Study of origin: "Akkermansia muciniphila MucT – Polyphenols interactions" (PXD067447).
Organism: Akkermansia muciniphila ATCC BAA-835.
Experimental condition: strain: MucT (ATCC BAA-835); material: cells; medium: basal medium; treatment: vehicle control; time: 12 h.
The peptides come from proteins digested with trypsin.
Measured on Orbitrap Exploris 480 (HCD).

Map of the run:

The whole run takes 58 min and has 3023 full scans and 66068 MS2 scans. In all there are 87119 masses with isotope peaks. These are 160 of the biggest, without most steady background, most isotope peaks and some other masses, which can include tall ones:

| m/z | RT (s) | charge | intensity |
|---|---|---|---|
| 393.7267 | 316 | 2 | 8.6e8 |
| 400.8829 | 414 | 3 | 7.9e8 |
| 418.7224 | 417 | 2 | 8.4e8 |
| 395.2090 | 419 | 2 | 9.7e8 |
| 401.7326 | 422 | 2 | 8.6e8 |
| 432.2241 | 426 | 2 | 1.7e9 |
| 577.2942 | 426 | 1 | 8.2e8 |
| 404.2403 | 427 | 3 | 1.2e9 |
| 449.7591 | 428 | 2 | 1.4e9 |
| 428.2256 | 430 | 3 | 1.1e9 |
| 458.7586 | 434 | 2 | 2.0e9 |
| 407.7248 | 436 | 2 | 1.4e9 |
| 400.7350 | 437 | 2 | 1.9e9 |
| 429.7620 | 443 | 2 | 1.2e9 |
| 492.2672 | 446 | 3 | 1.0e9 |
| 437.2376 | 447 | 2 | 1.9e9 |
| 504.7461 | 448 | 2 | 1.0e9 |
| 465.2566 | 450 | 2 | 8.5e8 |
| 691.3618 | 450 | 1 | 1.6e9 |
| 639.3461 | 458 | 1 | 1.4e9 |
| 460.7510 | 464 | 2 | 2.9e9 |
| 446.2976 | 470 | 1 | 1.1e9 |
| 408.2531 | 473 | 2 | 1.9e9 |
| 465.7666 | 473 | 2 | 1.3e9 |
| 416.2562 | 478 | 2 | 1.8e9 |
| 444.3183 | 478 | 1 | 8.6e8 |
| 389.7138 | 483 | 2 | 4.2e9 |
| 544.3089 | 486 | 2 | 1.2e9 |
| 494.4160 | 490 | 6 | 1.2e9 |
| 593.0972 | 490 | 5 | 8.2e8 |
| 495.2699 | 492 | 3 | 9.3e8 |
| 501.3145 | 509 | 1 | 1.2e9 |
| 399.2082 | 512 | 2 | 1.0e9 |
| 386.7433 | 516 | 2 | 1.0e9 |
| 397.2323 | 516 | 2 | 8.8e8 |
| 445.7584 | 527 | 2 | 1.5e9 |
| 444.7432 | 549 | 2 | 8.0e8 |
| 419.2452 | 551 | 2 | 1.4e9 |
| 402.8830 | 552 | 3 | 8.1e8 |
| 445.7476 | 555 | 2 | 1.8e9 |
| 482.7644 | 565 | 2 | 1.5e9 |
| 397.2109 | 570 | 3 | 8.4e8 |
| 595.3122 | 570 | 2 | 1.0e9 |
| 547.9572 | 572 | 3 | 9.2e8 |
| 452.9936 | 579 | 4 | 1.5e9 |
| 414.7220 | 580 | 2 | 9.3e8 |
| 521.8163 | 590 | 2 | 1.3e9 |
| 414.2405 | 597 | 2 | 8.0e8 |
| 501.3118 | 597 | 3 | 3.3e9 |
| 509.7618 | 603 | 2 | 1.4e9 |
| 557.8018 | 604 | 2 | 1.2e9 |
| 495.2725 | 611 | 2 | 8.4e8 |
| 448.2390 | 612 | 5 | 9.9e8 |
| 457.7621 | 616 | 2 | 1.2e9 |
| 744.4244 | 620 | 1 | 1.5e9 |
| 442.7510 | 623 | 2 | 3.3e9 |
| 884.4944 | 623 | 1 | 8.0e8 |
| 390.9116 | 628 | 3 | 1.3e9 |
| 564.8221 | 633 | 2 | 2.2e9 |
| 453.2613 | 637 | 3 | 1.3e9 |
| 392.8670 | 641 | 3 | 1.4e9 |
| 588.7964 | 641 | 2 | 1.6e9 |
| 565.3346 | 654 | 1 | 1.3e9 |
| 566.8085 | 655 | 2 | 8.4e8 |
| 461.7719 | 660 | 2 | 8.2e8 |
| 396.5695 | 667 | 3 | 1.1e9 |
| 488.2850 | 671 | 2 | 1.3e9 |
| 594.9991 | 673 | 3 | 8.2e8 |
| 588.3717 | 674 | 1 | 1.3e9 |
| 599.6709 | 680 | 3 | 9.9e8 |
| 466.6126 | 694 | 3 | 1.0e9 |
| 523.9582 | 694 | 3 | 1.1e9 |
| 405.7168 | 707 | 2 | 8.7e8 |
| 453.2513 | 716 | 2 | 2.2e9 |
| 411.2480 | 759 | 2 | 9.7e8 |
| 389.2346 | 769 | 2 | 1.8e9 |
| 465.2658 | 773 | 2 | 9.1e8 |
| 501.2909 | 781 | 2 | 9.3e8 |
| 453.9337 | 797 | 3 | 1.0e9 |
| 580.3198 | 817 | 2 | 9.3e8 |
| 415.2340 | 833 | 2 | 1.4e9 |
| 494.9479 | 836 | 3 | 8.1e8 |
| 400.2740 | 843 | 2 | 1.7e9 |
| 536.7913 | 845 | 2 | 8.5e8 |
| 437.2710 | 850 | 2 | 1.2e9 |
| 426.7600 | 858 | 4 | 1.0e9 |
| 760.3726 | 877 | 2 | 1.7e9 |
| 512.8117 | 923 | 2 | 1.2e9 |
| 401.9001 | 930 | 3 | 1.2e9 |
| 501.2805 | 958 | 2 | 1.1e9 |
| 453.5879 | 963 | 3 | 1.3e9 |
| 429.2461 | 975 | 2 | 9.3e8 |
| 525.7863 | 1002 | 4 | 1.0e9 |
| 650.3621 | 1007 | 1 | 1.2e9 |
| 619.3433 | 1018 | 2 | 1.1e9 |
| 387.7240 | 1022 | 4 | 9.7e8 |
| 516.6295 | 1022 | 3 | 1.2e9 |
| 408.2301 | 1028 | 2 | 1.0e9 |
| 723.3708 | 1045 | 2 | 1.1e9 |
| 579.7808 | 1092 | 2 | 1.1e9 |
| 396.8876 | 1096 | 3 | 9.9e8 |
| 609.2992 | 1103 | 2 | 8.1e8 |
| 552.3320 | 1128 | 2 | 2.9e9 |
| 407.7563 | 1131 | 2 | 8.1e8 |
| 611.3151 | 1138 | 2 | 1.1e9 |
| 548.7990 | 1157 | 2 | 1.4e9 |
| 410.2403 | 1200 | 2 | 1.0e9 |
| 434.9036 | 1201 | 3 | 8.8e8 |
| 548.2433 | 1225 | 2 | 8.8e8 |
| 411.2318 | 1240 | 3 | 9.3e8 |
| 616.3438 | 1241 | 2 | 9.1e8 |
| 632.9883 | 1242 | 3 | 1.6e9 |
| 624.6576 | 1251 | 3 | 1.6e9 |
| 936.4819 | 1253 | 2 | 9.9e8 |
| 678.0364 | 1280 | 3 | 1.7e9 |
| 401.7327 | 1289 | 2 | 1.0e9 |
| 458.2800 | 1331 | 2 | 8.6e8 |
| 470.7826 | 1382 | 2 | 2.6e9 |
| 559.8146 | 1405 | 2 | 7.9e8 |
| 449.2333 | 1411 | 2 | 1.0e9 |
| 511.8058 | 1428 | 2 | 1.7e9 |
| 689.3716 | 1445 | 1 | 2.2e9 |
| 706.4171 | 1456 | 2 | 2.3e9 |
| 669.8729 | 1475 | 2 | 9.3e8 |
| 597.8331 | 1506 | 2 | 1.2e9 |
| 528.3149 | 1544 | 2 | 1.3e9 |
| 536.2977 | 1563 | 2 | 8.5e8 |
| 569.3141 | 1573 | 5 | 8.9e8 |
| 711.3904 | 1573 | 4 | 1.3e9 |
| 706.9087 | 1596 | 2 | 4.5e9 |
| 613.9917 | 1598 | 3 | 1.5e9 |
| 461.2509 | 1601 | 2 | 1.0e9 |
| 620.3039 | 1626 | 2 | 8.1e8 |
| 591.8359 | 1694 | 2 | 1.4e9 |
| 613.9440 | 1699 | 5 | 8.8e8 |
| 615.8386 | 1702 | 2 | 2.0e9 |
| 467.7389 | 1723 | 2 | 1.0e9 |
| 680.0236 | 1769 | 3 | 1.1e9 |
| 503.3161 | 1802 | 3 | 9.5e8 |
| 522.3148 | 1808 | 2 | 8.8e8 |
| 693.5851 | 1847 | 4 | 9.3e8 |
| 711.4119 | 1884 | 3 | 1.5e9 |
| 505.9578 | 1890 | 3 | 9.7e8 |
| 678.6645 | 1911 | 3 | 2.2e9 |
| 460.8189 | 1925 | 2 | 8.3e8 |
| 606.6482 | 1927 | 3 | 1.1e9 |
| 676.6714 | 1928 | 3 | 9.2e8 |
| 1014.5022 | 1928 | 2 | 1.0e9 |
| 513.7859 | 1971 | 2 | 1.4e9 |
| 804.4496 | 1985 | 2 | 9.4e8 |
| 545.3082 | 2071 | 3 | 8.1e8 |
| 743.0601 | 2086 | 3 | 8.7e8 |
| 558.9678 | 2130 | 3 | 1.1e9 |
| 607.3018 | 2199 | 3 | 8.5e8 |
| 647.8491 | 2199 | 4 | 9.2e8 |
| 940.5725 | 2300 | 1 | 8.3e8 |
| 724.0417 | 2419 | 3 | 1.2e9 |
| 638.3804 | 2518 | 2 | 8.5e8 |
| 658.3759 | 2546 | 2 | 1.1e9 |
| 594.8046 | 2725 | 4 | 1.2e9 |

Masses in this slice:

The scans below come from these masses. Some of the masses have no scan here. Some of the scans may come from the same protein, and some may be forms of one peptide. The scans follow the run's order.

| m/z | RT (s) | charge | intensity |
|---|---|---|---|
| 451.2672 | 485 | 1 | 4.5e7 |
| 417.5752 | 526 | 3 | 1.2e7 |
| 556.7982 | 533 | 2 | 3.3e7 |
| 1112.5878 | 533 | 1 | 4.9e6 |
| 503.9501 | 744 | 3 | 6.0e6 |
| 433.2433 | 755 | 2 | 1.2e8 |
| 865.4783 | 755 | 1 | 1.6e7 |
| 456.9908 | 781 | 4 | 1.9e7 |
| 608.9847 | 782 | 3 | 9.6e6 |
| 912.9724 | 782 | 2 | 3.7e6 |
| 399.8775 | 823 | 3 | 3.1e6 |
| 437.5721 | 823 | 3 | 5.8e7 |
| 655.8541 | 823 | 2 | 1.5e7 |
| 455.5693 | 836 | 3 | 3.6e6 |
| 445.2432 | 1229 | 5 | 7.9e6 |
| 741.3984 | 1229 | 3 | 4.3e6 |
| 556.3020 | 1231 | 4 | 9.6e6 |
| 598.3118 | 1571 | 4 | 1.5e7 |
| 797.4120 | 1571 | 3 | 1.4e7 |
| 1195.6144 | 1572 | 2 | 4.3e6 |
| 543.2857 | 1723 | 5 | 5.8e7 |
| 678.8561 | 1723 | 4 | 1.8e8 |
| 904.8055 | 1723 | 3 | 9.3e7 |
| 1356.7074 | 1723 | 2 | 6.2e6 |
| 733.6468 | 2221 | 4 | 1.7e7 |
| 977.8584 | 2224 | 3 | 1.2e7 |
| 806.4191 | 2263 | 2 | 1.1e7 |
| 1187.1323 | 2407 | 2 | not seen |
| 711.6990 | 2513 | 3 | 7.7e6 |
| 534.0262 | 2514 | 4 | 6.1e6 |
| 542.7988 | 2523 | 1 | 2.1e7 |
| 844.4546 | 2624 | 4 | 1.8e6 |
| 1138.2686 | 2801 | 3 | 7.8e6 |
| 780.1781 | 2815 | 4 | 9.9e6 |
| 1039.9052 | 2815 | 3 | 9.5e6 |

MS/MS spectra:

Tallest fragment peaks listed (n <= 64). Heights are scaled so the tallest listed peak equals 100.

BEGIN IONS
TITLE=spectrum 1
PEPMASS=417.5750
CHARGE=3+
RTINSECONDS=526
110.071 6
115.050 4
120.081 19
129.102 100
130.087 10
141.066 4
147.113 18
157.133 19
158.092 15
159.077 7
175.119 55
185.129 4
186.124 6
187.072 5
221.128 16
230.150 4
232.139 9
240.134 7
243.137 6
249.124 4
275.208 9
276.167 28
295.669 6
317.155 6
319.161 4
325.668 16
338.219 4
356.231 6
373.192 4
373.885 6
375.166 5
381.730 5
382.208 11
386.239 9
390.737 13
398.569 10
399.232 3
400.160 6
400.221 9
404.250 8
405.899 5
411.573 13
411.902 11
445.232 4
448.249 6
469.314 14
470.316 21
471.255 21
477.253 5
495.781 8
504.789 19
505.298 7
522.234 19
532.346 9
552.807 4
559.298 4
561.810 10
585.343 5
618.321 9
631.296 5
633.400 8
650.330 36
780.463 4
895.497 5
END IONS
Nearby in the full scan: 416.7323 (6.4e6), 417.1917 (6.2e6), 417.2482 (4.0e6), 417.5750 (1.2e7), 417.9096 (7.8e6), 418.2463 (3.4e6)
Peak annotations: b2 115.050, imm F 120.081, y1-H2O 129.102, y1-NH3 130.087, y1 147.113, y2 275.208, b4-H2O 338.219, b4 356.231, y6-H2O++ 381.730, y3-H2O 386.239, y6++ 390.737, y10+++ 398.569, y3 404.250, prec-H2O+++ 411.573, prec-NH3+++ 411.902, y7++ 448.249, b5 471.255, y8-H2O++ 495.781, y8++ 504.789, y4 532.346, b10++ 552.807, b6 618.321, y5 633.400, y6 780.463, y7 895.497
Proposed peptide: GGKLDFTKEKK (prob. 99%)
Protein: Chaperone protein ClpB (clpB, B2UQD4)

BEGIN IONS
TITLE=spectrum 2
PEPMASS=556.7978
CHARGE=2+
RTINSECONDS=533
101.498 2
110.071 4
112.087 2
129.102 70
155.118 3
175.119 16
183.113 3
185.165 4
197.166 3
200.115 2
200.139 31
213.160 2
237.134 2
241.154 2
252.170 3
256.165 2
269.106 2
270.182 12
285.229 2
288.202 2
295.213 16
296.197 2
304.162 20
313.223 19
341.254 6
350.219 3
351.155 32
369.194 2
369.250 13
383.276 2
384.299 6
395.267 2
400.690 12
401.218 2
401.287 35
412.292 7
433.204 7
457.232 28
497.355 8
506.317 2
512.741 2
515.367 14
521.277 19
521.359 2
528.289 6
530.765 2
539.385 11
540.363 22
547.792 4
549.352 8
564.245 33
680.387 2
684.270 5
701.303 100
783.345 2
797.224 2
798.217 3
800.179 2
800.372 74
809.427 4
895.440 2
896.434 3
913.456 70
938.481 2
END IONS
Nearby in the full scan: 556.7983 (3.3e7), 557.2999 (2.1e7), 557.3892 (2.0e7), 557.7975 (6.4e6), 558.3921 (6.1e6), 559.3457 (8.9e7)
Peak annotations: imm H 110.071, imm R-NH3 112.087, y1 175.119, b2-NH3 183.113, internal LV-CO 185.165, b2 200.139, internal LV 213.160, internal VH 237.134, internal HM 269.106, a3 285.229, b3-H2O 295.213, b3-NH3 296.197, y2 304.162, b3 313.223, internal KLV 341.254, internal LVH 350.219, y5++ 351.155, a4 384.299, b4-NH3 395.267, y6++ 400.690, b4 412.292, y3 433.204, y7++ 457.232, y8++ 521.277, a5 521.359, prec-H2O++ 547.792, b5 549.352, y4 564.245, b6 680.387, y5-NH3 684.270, y5 701.303, y6-NH3 783.345, y6 800.372, b7 809.427, y7-H2O 895.440, y7-NH3 896.434, y7 913.456, b8 938.481
Proposed peptide: AKLVHMEER (prob. 99%)
Protein: Chaperone protein ClpB (clpB, B2UQD4)

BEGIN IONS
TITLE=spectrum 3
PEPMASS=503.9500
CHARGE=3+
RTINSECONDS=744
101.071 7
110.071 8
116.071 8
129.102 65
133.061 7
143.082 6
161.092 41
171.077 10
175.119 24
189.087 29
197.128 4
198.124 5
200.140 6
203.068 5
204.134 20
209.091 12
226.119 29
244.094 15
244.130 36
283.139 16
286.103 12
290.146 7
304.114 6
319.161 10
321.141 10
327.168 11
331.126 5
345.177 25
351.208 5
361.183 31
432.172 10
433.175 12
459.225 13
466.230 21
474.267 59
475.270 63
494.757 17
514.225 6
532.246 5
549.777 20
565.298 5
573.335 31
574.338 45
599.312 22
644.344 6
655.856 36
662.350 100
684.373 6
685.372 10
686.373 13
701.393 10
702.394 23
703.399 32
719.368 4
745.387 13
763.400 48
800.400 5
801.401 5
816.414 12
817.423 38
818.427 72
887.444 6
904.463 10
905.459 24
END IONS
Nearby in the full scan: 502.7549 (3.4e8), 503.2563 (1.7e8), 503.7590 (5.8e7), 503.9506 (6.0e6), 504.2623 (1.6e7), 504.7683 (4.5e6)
Compared with scan 2, this peptide measures about 397.25 Da heavier. Shared peaks include scan 2's b2 and y1. Shifted by that mass, divided by the ion's charge: that scan's y5++ to 549.777 (y9++ here), y6++ to 599.312 (y10++ here), y7++ to 655.856 (y11++ here).
Peak annotations: imm H 110.071, y1 175.119, b2 200.140, y6++ 351.208, y9++ 549.777, y10++ 599.312, y11++ 655.856, y6-NH3 684.373
Proposed peptide: AKLVHMEERLGAR (prob. 90%)
Protein: Chaperone protein ClpB (clpB, B2UQD4)
Looks chimeric with: TSDQVLADR (2+), giving b2 189.087, y2 290.146, b3 304.114, y3 361.183, b4 432.172, y4 474.267, y5 573.335, y6 701.393

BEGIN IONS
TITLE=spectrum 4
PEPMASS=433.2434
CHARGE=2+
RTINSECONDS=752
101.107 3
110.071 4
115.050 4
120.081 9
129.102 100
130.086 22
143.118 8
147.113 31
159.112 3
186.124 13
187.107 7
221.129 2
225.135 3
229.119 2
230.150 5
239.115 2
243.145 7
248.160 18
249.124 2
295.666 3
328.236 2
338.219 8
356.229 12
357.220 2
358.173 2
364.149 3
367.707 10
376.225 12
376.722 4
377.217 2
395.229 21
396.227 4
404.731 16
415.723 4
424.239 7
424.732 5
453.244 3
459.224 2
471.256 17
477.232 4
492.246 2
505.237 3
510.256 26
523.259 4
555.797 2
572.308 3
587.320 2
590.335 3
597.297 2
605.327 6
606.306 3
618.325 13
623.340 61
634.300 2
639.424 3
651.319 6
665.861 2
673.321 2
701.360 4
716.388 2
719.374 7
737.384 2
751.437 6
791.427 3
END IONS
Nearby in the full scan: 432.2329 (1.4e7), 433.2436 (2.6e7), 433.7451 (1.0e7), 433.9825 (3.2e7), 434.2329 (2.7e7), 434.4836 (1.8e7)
Compared with scan 1, this peptide measures about 385.23 Da lighter. Recurring here: scan 1's b2, b4, b5, b6 and y1. Moved by the same mass: scan 1's y6 to 395.229 (y3 here), y7 to 510.256 (y4 here).
Peak annotations: imm K 101.107, b2 115.050, imm F 120.081, y1-H2O 129.102, y1-NH3 130.086, y1 147.113, internal GK 186.124, internal FT-CO 221.129, b3-H2O 225.135, internal LD 229.119, y2-H2O 230.150, b3 243.145, y2 248.160, internal FT 249.124, a4 328.236, b4-H2O 338.219, b4 356.229, internal DFT 364.149, y6-NH3++ 367.707, y6++ 376.225, y3-H2O 377.217, y3 395.229, y7++ 404.731, prec-H2O++ 424.239, prec-NH3++ 424.732, b5-H2O 453.244, b5 471.256, internal LDFT 477.232, y4-H2O 492.246, y4 510.256, y5-H2O 605.327, b6 618.325, y5 623.340, b7-H2O 701.360, b7 719.374, y6 751.437, y7-NH3 791.427
Proposed peptide: GGKLDFTK (prob. 99%)
Protein: Chaperone protein ClpB (clpB, B2UQD4)

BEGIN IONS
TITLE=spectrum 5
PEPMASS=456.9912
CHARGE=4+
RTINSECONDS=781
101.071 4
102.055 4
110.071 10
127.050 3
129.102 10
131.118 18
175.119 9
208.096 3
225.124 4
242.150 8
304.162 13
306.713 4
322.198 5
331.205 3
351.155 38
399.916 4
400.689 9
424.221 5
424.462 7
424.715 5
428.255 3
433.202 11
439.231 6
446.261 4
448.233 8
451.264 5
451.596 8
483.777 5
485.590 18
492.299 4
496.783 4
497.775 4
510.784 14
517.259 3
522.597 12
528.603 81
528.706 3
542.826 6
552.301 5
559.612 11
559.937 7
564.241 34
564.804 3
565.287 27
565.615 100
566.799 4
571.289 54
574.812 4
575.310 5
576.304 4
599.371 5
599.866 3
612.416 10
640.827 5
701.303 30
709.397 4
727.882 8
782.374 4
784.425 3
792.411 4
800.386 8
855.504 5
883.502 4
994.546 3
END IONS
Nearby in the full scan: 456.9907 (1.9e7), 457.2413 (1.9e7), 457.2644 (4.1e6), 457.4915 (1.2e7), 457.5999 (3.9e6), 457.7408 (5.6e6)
Relative to scan 2, the neutral mass is about 712.35 Da heavier. Recurring here: scan 2's y1, y2, y3, y4, y5, y5++ and y6++.
Peak annotations: imm Q 101.071, imm E 102.055, imm H 110.071, y1 175.119, b2-NH3 225.124, b2 242.150, y2 304.162, y5++ 351.155, y6++ 400.689, y3 433.202, b8-NH3++ 448.233, y12+++ 485.590, y13+++ 528.603, y4 564.241, y14+++ 571.289, y5 701.303, y12++ 727.882
Proposed peptide: LQEGERAKLVHMEER (prob. 99%)
Protein: Chaperone protein ClpB (clpB, B2UQD4)

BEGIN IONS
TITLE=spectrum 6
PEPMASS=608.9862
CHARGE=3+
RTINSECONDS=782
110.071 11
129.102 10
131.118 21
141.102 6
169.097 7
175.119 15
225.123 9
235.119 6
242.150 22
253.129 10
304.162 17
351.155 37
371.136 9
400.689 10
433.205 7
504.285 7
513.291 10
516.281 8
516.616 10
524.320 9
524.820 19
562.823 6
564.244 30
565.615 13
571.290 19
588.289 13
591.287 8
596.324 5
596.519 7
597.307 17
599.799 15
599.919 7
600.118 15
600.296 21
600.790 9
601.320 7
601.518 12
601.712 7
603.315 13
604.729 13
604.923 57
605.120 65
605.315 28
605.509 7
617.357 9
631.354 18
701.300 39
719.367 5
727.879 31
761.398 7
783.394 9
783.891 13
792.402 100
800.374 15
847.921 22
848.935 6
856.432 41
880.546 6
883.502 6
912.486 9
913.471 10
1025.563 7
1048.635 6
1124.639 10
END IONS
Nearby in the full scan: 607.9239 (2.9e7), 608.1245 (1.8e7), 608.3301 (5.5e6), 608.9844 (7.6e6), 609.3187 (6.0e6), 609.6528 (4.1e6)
Same neutral mass as scan 5, in a different charge state and at about the same time. Shared peaks include scan 5's y2, y3, y4, y5, y5++, y6++, y12++ and y14+++.
Peak annotations: imm H 110.071, y1 175.119, b2-NH3 225.123, b2 242.150, y2 304.162, y5++ 351.155, y6++ 400.689, y3 433.205, b9-H2O++ 504.285, b9++ 513.291, b10++ 562.823, y4 564.244, y14+++ 571.290, prec-NH3+++ 603.315, b11++ 631.354, y5 701.300, y12-NH3++ 719.367, y12++ 727.879, b13++ 761.398, y13-H2O++ 783.394, y13-NH3++ 783.891, y13++ 792.402, y6 800.374, y14-NH3++ 847.921, y14++ 856.432, b8 912.486, b9 1025.563, b10 1124.639
Proposed peptide: LQEGERAKLVHMEER (prob. 99%)
Protein: Chaperone protein ClpB (clpB, B2UQD4)

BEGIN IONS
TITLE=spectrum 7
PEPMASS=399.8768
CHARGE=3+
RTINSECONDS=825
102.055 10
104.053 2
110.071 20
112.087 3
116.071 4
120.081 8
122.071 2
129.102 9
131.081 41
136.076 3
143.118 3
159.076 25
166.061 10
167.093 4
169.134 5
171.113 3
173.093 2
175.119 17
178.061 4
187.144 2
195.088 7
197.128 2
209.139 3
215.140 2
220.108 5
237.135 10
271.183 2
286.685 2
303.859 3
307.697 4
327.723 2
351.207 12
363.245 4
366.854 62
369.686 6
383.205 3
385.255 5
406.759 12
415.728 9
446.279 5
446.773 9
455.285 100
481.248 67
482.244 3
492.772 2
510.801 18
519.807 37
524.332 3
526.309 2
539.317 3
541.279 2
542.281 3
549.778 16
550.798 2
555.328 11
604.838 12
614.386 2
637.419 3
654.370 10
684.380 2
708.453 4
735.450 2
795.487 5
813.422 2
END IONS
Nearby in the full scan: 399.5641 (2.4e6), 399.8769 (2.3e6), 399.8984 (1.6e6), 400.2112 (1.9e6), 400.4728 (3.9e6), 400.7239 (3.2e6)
Compared with scan 3, the neutral mass is about 312.22 Da lighter. The peaks in common include scan 3's y1, y6++ and y9++.
Peak annotations: imm E 102.055, imm M 104.053, imm H 110.071, imm R-NH3 112.087, y1 175.119, a2 209.139, b2 237.135, y5++ 286.685, y6++ 351.207, y9+++ 366.854, y7++ 415.728, y8++ 481.248, y9++ 549.778, y6-NH3 684.380, y7-NH3 813.422
Proposed peptide: VHMEERLGAR (prob. 99%)
Protein: Chaperone protein ClpB (clpB, B2UQD4)

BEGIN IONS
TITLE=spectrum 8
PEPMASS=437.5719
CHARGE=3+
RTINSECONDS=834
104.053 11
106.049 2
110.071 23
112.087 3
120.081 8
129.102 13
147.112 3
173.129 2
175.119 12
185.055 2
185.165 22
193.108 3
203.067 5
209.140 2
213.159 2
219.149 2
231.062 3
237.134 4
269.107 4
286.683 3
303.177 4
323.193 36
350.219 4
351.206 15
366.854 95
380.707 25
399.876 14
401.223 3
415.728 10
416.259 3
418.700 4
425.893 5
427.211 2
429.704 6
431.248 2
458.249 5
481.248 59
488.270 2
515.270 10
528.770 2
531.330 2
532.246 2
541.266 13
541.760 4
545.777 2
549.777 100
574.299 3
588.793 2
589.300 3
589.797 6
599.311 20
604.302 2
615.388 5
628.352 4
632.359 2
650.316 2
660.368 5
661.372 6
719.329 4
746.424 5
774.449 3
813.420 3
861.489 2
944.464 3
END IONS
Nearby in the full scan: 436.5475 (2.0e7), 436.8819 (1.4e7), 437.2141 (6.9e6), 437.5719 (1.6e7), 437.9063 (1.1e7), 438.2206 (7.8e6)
Against scan 7, the neutral mass is about 113.09 Da heavier. The two peak together, so the shorter may have broken off the longer in the ion source. The peaks in common include scan 7's y1, y5++, y6++, y7++, y8++, y9++ and y9+++. Shifted by that mass: that scan's b2 to 350.219 (b3 here).
Peak annotations: imm M 104.053, imm H 110.071, imm R-NH3 112.087, y1 175.119, a2 185.165, internal VH-CO 209.140, b2 213.159, internal VH 237.134, internal HM 269.107, y5++ 286.683, y3 303.177, b3 350.219, y6++ 351.206, y9+++ 366.854, y10+++ 399.876, y7++ 415.728, y4 416.259, y8++ 481.248, y9-NH3++ 541.266, y9++ 549.777, y10++ 599.311, y7-NH3 813.420, y8-NH3 944.464
Proposed peptide: LVHMEERLGAR (prob. 99%)
Protein: Chaperone protein ClpB (clpB, B2UQD4)

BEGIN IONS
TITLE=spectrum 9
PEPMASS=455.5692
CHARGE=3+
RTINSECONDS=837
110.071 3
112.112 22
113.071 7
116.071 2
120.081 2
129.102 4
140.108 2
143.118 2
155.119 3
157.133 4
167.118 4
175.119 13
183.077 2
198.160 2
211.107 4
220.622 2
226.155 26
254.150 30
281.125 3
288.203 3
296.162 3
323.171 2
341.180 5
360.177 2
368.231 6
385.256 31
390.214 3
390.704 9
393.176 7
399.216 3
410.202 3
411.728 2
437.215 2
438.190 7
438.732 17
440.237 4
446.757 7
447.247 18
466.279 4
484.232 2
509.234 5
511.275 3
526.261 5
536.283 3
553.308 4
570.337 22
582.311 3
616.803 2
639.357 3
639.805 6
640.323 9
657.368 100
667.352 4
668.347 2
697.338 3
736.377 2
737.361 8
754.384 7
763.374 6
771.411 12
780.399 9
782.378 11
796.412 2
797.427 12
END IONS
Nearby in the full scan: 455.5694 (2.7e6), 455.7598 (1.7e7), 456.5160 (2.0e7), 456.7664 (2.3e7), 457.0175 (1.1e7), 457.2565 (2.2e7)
Peak annotations: imm F 120.081, y1 175.119, y3 437.215, y4 536.283
Proposed peptide: ITDGQGRTVDFR (prob. 30%)
Protein: Chaperone protein ClpB (clpB, B2UQD4), if the peptide is right

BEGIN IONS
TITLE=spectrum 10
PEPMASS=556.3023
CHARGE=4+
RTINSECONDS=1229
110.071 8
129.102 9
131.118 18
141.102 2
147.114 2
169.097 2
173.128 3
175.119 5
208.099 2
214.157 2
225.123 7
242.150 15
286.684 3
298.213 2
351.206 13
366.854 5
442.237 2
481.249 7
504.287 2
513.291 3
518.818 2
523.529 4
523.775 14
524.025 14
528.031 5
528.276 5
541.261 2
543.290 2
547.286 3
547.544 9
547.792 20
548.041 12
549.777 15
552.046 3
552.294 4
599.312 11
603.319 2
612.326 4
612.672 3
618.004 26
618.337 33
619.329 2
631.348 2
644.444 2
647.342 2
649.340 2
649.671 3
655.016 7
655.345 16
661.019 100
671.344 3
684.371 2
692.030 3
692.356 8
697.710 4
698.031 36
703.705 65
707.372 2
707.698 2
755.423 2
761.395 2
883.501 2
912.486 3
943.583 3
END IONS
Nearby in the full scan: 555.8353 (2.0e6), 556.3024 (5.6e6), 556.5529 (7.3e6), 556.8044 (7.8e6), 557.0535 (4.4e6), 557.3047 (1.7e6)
Compared with scan 6, the neutral mass is about 397.24 Da heavier. The peaks in common include that scan's b2, b8, b9++, b13++ and y1. Moved by the same mass, divided by the ion's charge: that scan's y5++ to 549.777 (y9++ here), y6++ to 599.312 (y10++ here), y14+++ to 703.705 (y18+++ here).
Peak annotations: imm H 110.071, y1 175.119, a2 214.157, b2-NH3 225.123, b2 242.150, y5++ 286.684, y6++ 351.206, y9+++ 366.854, y8++ 481.249, b9-H2O++ 504.287, b9++ 513.291, y18++++ 528.031, internal EERL 528.276, y9-NH3++ 541.261, y9++ 549.777, prec-NH3++++ 552.046, prec-NH3++++ iso1 552.294, y10++ 599.312, y16+++ 618.004, y16+++ iso1 618.337, y11-NH3++ 647.342, y17+++ 661.019, y18+++ 703.705, y13++ 755.423, b13++ 761.395, b8 912.486
Proposed peptide: LQEGERAKLVHMEERLGAR (prob. 99%)
Protein: Chaperone protein ClpB (clpB, B2UQD4)

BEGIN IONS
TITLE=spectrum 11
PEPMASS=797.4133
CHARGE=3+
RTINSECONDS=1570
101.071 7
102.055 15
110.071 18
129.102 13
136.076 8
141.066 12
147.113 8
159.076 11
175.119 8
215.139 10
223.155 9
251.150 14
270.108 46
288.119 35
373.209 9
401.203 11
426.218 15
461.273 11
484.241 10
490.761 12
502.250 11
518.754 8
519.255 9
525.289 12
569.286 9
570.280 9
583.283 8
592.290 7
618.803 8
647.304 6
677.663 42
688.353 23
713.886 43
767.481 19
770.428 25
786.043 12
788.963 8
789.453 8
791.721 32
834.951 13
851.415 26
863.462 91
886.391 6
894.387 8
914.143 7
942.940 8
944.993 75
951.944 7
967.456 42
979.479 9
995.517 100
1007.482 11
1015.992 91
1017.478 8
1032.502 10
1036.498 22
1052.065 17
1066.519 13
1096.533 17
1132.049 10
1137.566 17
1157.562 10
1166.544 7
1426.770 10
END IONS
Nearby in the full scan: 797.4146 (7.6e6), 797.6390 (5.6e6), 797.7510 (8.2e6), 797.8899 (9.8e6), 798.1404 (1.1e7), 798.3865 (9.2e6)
Peak annotations: imm Q 101.071, imm E 102.055, y1-H2O 129.102, imm Y 136.076, b2-H2O 141.066, y1 147.113, b2 159.076, internal IT 215.139, b3-H2O 270.108, b3 288.119, a4 373.209, b4 401.203, y4 461.273, b5-H2O 484.241, b5 502.250, b6-H2O 647.304, y13++ 713.886, y14++ 770.428, y15++ 834.951, y16++ 863.462, y17++ 944.993, y18++ 995.517, y19++ 1052.065, y13 1426.770
Proposed peptide: ASEITYGELPEAQRALAEGKEK (prob. 90%)
Protein: Chaperone protein ClpB (clpB, B2UQD4)
Looks chimeric with: QAQEAVREAAEATGQYYVNHR (3+), giving y1 175.119, y3 426.218, y4 525.289, y5 688.353, y6 851.415, y7 979.479, y8 1036.498

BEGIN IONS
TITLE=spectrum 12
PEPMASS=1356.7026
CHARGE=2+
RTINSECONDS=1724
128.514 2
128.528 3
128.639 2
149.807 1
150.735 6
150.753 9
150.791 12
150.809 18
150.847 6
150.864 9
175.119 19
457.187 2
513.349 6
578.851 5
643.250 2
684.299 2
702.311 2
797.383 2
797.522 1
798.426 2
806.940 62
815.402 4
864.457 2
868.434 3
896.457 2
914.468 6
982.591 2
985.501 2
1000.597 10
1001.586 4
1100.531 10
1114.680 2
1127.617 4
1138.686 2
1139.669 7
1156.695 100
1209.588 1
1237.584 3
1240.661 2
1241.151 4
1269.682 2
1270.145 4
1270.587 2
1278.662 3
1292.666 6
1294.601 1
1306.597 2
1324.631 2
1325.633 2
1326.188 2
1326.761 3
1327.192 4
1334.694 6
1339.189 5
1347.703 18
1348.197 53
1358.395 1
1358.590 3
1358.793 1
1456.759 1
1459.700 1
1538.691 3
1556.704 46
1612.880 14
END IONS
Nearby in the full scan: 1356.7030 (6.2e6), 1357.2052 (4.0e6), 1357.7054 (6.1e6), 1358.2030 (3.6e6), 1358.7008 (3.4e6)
Peak annotations: y1 175.119, y4 513.349, b7-H2O 684.299, b7 702.311, b8-H2O 797.383, y7 797.522, y14-NH3++ 798.426, y14++ 806.940, b8 815.402, y15++ 864.457, b9-H2O 896.457, b9 914.468, b10 985.501, b11 1100.531, y21++ 1127.617, y10-NH3 1139.669, y10 1156.695, a12 1209.588, b12 1237.584, y23++ 1240.661, b13 1294.601, prec-H2O++ 1347.703, prec-NH3++ 1348.197, b15-H2O 1538.691, b15 1556.704, y14 1612.880
Proposed peptide: MTPEATALVADHGFDPVYGARPLKR (prob. 99%)
Protein: Chaperone protein ClpB (clpB, B2UQD4)

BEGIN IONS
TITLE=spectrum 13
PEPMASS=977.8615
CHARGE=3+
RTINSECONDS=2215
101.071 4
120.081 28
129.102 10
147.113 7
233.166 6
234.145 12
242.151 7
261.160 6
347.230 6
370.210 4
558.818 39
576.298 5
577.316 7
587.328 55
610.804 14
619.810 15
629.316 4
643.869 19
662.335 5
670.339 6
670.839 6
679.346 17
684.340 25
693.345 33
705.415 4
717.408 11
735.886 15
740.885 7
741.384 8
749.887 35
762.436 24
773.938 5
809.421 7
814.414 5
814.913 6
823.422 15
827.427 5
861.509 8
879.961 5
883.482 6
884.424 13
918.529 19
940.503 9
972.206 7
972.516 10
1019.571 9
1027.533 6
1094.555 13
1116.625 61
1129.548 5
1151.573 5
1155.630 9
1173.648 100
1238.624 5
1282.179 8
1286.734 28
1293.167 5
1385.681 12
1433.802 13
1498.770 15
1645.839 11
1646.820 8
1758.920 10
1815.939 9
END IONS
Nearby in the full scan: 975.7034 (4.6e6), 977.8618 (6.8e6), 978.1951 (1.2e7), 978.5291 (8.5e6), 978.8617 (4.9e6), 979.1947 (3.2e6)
Peak annotations: a2 101.071, imm F 120.081, y1-H2O 129.102, y1 147.113, internal FL-CO 233.166, y2 234.145, b3 242.151, internal FL 261.160, y3 347.230, b4 370.210, y11++ 558.818, b11++ 576.298, y5 577.316, y12++ 587.328, b12-H2O++ 610.804, b12++ 619.810, y13++ 643.869, b13-H2O++ 684.340, b13++ 693.345, y6 705.415, y14++ 717.408, b14-H2O++ 740.885, b14-H2O++ iso1 741.384, b14++ 749.887, y7 762.436, b15-H2O++ 814.414, b15-NH3++ 814.913, b15++ 823.422, y8 861.509, b16++ 879.961, b8 884.424, y9 918.529, y10 1019.571, b10 1094.555, y11 1116.625, b11 1151.573, y12-H2O 1155.630, y12 1173.648, b12 1238.624, y13 1286.734, b25++ 1293.167, b13 1385.681, y14 1433.802, b14 1498.770, b15 1645.839, b16 1758.920, b17 1815.939
Proposed peptide: AGLQDENRPIGSFLFLGPTGVGKTELSK (prob. 99%)
Protein: Chaperone protein ClpB (clpB, B2UQD4)

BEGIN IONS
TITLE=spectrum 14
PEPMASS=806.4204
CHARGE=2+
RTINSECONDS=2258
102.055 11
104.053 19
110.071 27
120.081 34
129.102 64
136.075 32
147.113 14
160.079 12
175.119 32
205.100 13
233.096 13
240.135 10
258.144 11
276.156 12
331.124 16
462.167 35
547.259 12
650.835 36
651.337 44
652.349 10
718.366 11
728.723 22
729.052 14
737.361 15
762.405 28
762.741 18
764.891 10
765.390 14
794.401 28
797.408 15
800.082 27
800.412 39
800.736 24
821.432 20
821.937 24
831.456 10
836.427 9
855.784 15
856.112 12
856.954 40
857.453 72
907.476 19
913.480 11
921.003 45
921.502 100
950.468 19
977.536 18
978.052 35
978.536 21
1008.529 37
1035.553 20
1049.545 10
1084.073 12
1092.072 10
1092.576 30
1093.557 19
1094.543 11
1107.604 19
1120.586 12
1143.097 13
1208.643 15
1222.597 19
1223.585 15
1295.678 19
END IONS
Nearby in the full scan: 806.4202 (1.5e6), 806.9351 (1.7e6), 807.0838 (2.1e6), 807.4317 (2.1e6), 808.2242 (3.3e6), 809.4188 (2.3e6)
Peak annotations: imm E 102.055, imm F 120.081, y1-H2O 129.102, imm Y 136.075, y1 147.113, y2-H2O 258.144, y2 276.156, b6 718.366, prec-NH3++ 797.408, b7 831.456, b8 978.536, b9 1093.557, b10 1222.597
Proposed peptide: RPYCVVLFDEIEK isolated at M+1 (prob. 90%)
Protein: Chaperone protein ClpB (clpB, B2UQD4)

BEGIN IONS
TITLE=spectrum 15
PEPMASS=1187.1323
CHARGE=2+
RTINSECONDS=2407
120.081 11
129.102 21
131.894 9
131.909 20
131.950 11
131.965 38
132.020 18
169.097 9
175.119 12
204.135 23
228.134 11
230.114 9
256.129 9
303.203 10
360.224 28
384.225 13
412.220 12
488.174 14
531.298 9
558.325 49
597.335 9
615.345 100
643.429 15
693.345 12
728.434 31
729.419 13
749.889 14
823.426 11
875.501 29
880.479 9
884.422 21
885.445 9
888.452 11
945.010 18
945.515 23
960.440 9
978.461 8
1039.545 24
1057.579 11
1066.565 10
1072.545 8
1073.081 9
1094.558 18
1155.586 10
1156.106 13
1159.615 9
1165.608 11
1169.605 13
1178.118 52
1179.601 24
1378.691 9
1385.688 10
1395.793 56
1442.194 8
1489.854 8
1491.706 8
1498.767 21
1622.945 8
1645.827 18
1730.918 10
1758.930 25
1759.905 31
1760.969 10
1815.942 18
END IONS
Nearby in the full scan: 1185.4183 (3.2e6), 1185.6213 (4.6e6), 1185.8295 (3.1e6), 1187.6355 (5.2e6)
Against scan 13, the neutral mass is about 558.31 Da lighter. Shared peaks include that scan's b13, b13++, b14, b14++, b15, b15++, b16 and b17. Moved by the same mass: that scan's y8 to 303.203 (y3 here), y9 to 360.224 (y4 here), y11 to 558.325 (y6 here), y12 to 615.345 (y7 here), y13 to 728.434 (y8 here).
Peak annotations: imm F 120.081, y1-H2O 129.102, y2 204.135, internal GPT 256.129, y3 303.203, y4 360.224, internal PTGVG 412.220, y6 558.325, y7-H2O 597.335, y7 615.345, b13++ 693.345, y8 728.434, b14++ 749.889, b15++ 823.426, y9 875.501, b8 884.422, y18++ 945.010, y18++ iso1 945.515, y20++ 1066.565, b10 1094.558, prec-H2O++ 1178.118, b13 1385.688, y15 1489.854, b14 1498.767, b15 1645.827, a16 1730.918, b16 1758.930, b17 1815.942
Proposed peptide: AGLQDENRPIGSFLFLGPTGVGK (prob. 99%)
Protein: Chaperone protein ClpB (clpB, B2UQD4)

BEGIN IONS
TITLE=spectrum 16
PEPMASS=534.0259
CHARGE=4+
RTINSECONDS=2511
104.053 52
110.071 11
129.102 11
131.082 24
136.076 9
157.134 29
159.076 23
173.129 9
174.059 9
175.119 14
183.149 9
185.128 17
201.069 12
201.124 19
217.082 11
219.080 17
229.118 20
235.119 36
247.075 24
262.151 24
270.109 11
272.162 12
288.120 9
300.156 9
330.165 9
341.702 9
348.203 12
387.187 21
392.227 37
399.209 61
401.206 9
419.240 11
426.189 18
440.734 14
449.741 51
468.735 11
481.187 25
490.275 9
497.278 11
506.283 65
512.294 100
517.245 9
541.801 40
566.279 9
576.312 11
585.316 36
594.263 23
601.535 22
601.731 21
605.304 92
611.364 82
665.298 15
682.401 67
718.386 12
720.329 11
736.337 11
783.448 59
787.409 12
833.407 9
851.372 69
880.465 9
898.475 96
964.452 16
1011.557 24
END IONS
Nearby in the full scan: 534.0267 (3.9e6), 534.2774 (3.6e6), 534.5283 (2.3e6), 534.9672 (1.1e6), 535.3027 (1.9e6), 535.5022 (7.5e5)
Against scan 11, the neutral mass is about 257.14 Da lighter. Recurring here: that scan's b2, b3 and b4. Moved by the same mass, divided by the ion's charge: that scan's y13++ to 585.316 (y11++ here).
Peak annotations: y1-H2O 129.102, a2 131.082, imm Y 136.076, b2 159.076, b3-H2O 270.109, b3 288.120, y4-NH3 387.187, b4 401.206, y11-H2O++ 576.312, y11++ 585.316, b8 851.372, b9 964.452
Proposed peptide: ASEITYGELPEAQRALAEGK (prob. 90%)
Protein: Chaperone protein ClpB (clpB, B2UQD4)

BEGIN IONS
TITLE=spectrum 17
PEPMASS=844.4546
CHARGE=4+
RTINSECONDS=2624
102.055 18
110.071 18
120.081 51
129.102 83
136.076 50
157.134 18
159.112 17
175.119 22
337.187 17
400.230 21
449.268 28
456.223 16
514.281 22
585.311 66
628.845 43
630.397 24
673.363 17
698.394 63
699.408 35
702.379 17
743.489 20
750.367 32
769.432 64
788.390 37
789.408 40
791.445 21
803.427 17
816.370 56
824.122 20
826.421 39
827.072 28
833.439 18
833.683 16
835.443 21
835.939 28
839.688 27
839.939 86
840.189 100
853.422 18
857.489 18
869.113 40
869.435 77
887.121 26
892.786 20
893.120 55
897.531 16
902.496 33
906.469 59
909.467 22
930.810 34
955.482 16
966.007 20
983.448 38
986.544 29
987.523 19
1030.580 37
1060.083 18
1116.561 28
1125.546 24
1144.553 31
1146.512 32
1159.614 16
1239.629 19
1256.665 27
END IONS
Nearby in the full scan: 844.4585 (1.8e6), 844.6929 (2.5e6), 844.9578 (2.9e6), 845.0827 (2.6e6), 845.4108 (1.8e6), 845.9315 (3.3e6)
Peak annotations: imm E 102.055, imm H 110.071, imm F 120.081, y1-H2O 129.102, a2 157.134, y11++ 628.845, y5 630.397, y12++ 702.379, y6 743.489, y14++ 788.390, b7 791.445, prec-NH3++++ 840.189, b8 906.469, y16++ 909.467, y17++ 966.007, b18++ 986.544, y9 1030.580, b19++ 1060.083, y10 1159.614, y11 1256.665
Proposed peptide: AIQHDLLDPLSLKLLEGDFPEGTEIVVREK (prob. 90%)
Protein: Chaperone protein ClpB (clpB, B2UQD4)
Looks chimeric with: VFTAQELIPGLSMYNGDTYSAQK (3+), giving b7 789.408, b8 902.496, y9 983.448, y10 1146.512

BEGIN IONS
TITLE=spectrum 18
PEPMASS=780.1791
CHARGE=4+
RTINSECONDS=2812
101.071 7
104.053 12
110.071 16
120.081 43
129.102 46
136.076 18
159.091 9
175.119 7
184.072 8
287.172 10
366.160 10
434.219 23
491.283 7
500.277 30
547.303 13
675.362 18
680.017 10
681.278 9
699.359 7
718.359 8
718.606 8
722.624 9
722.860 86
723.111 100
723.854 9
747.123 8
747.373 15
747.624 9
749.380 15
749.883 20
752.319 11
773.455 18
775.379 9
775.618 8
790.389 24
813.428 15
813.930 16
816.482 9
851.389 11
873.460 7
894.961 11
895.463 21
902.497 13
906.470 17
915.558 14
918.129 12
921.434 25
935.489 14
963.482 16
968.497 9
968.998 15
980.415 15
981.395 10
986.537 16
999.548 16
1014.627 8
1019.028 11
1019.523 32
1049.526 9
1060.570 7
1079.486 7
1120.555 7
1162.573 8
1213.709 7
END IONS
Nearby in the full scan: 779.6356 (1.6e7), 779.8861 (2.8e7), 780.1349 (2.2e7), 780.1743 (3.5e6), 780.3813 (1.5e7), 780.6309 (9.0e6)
Relative to scan 17, the neutral mass is about 257.10 Da lighter. Recurring here: that scan's b8 and b18++. Moved by the same mass: that scan's y10 to 902.497 (y8 here), y11 to 999.548 (y9 here).
Peak annotations: imm Q 101.071, imm H 110.071, imm F 120.081, y1 175.119, y9++ 500.277, y7 773.455, y8 902.497, b8 906.470, b18++ 986.537, y9 999.548
Proposed peptide: AIQHDLLDPLSLKLLEGDFPEGTEIVVR (prob. 60%)
Protein: Chaperone protein ClpB (clpB, B2UQD4), if the peptide is right
Looks chimeric with: MPHGEELDAVTFYKTLYAKMDQLGMAR (4+), giving b3 366.160, y4 434.219, y5 547.303, y6 675.362, y7 790.389, y8 921.434, b9 980.415, y9 1049.526, b10 1079.486, y10 1120.555

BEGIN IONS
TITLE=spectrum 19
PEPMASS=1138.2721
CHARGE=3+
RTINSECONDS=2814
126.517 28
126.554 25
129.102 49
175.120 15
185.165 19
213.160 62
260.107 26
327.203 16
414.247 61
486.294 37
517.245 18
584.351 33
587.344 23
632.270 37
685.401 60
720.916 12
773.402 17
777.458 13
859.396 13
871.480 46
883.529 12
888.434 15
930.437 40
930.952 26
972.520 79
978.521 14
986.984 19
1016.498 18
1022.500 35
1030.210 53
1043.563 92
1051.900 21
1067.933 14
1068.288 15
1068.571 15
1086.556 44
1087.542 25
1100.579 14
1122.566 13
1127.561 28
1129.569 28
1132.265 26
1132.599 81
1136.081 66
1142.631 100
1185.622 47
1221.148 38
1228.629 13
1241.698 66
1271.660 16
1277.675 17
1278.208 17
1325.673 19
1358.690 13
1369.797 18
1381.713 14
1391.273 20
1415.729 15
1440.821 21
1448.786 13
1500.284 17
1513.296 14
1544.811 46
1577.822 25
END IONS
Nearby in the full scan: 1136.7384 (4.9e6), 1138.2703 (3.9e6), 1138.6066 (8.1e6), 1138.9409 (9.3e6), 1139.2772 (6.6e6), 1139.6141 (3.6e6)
Peak annotations: y1 175.120, b2 260.107, y4 414.247, b4 517.245, y6 584.351, b5 632.270, y7 685.401, y14++ 720.916, y15++ 777.458, b8 859.396, y8 871.480, b17++ 930.437, y9 972.520, y19++ 978.521, b18++ 986.984, b19++ 1022.500, y10 1043.563, y30+++ 1051.900, b20++ 1086.556, b10 1100.579, b21-NH3++ 1127.561, prec-H2O+++ 1132.265, prec-NH3+++ 1132.599, b21++ 1136.081, y11 1142.631, b22++ 1185.622, b23++ 1221.148, y12 1241.698, b24++ 1271.660, y13 1369.797, y27++ 1391.273, y14 1440.821, y28++ 1448.786, b28++ 1500.284, y29++ 1513.296
Proposed peptide: MQKEDGGLLKEEVTEGDIAKVVATWTGIPAAR (prob. 99%)
Protein: Chaperone protein ClpB (clpB, B2UQD4)
Looks chimeric with: VLIPTKLSDVAANTLKTAGYEVIQDADTPLEK (3+), giving b2 213.160, y4 486.294, y5 587.344, y7 773.402, y8 888.434, y10 1129.569

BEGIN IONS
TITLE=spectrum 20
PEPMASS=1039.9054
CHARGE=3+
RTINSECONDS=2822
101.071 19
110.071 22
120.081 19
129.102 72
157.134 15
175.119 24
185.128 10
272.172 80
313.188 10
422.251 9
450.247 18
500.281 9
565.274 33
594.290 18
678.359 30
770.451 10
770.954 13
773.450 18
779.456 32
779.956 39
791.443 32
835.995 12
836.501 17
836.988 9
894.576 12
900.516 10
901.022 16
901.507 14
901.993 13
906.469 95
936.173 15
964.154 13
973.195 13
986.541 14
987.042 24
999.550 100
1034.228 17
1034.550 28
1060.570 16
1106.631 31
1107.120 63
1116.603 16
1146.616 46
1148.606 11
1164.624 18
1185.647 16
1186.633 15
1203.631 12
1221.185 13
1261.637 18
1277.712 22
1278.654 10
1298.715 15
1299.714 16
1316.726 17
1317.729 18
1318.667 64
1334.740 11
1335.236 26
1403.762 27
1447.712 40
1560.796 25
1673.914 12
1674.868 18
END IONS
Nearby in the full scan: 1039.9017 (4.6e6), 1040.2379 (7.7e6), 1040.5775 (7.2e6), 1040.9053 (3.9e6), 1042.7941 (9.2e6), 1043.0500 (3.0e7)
Compared with scan 17, the neutral mass is about 257.09 Da lighter. Shared peaks include scan 17's b7, b8 and b18++. Moved by the same mass: scan 17's y11 to 999.550 (y9 here).
Peak annotations: imm Q 101.071, imm H 110.071, imm F 120.081, a2 157.134, y1 175.119, b2 185.128, b3 313.188, a4 422.251, b4 450.247, y9++ 500.281, b5 565.274, b6 678.359, b14-H2O++ 770.451, b14-H2O++ iso1 770.954, y7 773.450, b14++ 779.456, b14++ iso1 779.956, b7 791.443, b15++ 835.995, b15++ iso1 836.501, b16++ 900.516, b16++ iso1 901.022, b8 906.469, b18++ 986.541, b18++ iso1 987.042, y9 999.550, prec-NH3+++ 1034.228, y20++ 1106.631, b10 1116.603, y10 1146.616, b21-NH3++ 1164.624, b11 1203.631, y11 1261.637, b12-H2O 1298.715, b12-H2O iso1 1299.714, b12 1316.726, b12 iso1 1317.729, y12 1318.667, y24++ 1334.740, y24++ iso1 1335.236, y13 1447.712, y14 1560.796
Proposed peptide: AIQHDLLDPLSLKLLEGDFPEGTEIVVR (prob. 99%)
Protein: Chaperone protein ClpB (clpB, B2UQD4)

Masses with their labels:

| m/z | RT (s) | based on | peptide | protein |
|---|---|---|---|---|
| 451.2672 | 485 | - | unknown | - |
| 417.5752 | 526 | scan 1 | GGKLDFTKEKK | clpB |
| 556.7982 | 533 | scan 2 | AKLVHMEER | clpB |
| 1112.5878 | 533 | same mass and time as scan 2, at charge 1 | AKLVHMEER | clpB |
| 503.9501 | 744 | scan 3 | AKLVHMEERLGAR | clpB |
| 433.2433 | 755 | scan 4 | GGKLDFTK | clpB |
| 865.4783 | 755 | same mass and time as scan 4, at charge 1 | GGKLDFTK | clpB |
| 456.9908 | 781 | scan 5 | LQEGERAKLVHMEER | clpB |
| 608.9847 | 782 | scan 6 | LQEGERAKLVHMEER | clpB |
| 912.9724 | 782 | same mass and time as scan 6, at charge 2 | LQEGERAKLVHMEER | clpB |
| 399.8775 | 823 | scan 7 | VHMEERLGAR | clpB |
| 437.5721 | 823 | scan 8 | LVHMEERLGAR | clpB |
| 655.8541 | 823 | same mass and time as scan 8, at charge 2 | LVHMEERLGAR | clpB |
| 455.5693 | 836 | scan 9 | ITDGQGRTVDFR (only a guess) | clpB, if the peptide is right |
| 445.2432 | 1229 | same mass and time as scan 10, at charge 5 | LQEGERAKLVHMEERLGAR | clpB |
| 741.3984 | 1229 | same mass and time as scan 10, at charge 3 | LQEGERAKLVHMEERLGAR | clpB |
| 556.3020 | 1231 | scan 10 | LQEGERAKLVHMEERLGAR | clpB |
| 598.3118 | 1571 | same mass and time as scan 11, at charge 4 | ASEITYGELPEAQRALAEGKEK | clpB |
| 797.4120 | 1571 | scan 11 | ASEITYGELPEAQRALAEGKEK | clpB |
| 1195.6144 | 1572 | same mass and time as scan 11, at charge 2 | ASEITYGELPEAQRALAEGKEK | clpB |
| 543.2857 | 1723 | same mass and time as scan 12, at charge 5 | MTPEATALVADHGFDPVYGARPLKR | clpB |
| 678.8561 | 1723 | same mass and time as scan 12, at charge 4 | MTPEATALVADHGFDPVYGARPLKR | clpB |
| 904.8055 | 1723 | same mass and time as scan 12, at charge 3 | MTPEATALVADHGFDPVYGARPLKR | clpB |
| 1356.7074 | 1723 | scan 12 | MTPEATALVADHGFDPVYGARPLKR | clpB |
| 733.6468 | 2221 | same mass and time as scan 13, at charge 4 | AGLQDENRPIGSFLFLGPTGVGKTELSK | clpB |
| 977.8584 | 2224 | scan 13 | AGLQDENRPIGSFLFLGPTGVGKTELSK | clpB |
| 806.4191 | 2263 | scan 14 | RPYCVVLFDEIEK isolated at M+1 | clpB |
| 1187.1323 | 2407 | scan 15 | AGLQDENRPIGSFLFLGPTGVGK | clpB |
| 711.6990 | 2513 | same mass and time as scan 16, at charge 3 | ASEITYGELPEAQRALAEGK | clpB |
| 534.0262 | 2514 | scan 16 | ASEITYGELPEAQRALAEGK | clpB |
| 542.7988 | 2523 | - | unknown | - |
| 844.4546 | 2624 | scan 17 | AIQHDLLDPLSLKLLEGDFPEGTEIVVREK | clpB |
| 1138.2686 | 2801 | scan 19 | MQKEDGGLLKEEVTEGDIAKVVATWTGIPAAR | clpB |
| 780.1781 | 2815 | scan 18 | AIQHDLLDPLSLKLLEGDFPEGTEIVVR (uncertain) | clpB, if the peptide is right |
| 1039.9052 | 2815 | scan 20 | AIQHDLLDPLSLKLLEGDFPEGTEIVVR | clpB |

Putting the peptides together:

- Scans 1, 2, 3, 4, 5, 6, 7, 8, 10, 11, 12, 13, 14, 15, 16, 17, 19 and 20: 17 peptides of Chaperone protein ClpB (clpB, B2UQD4). These scans cover residues 497-518, 522-572, 592-619, 672-684 and 795-860 of its 860 residues. Scans 9 and 18 may belong here too.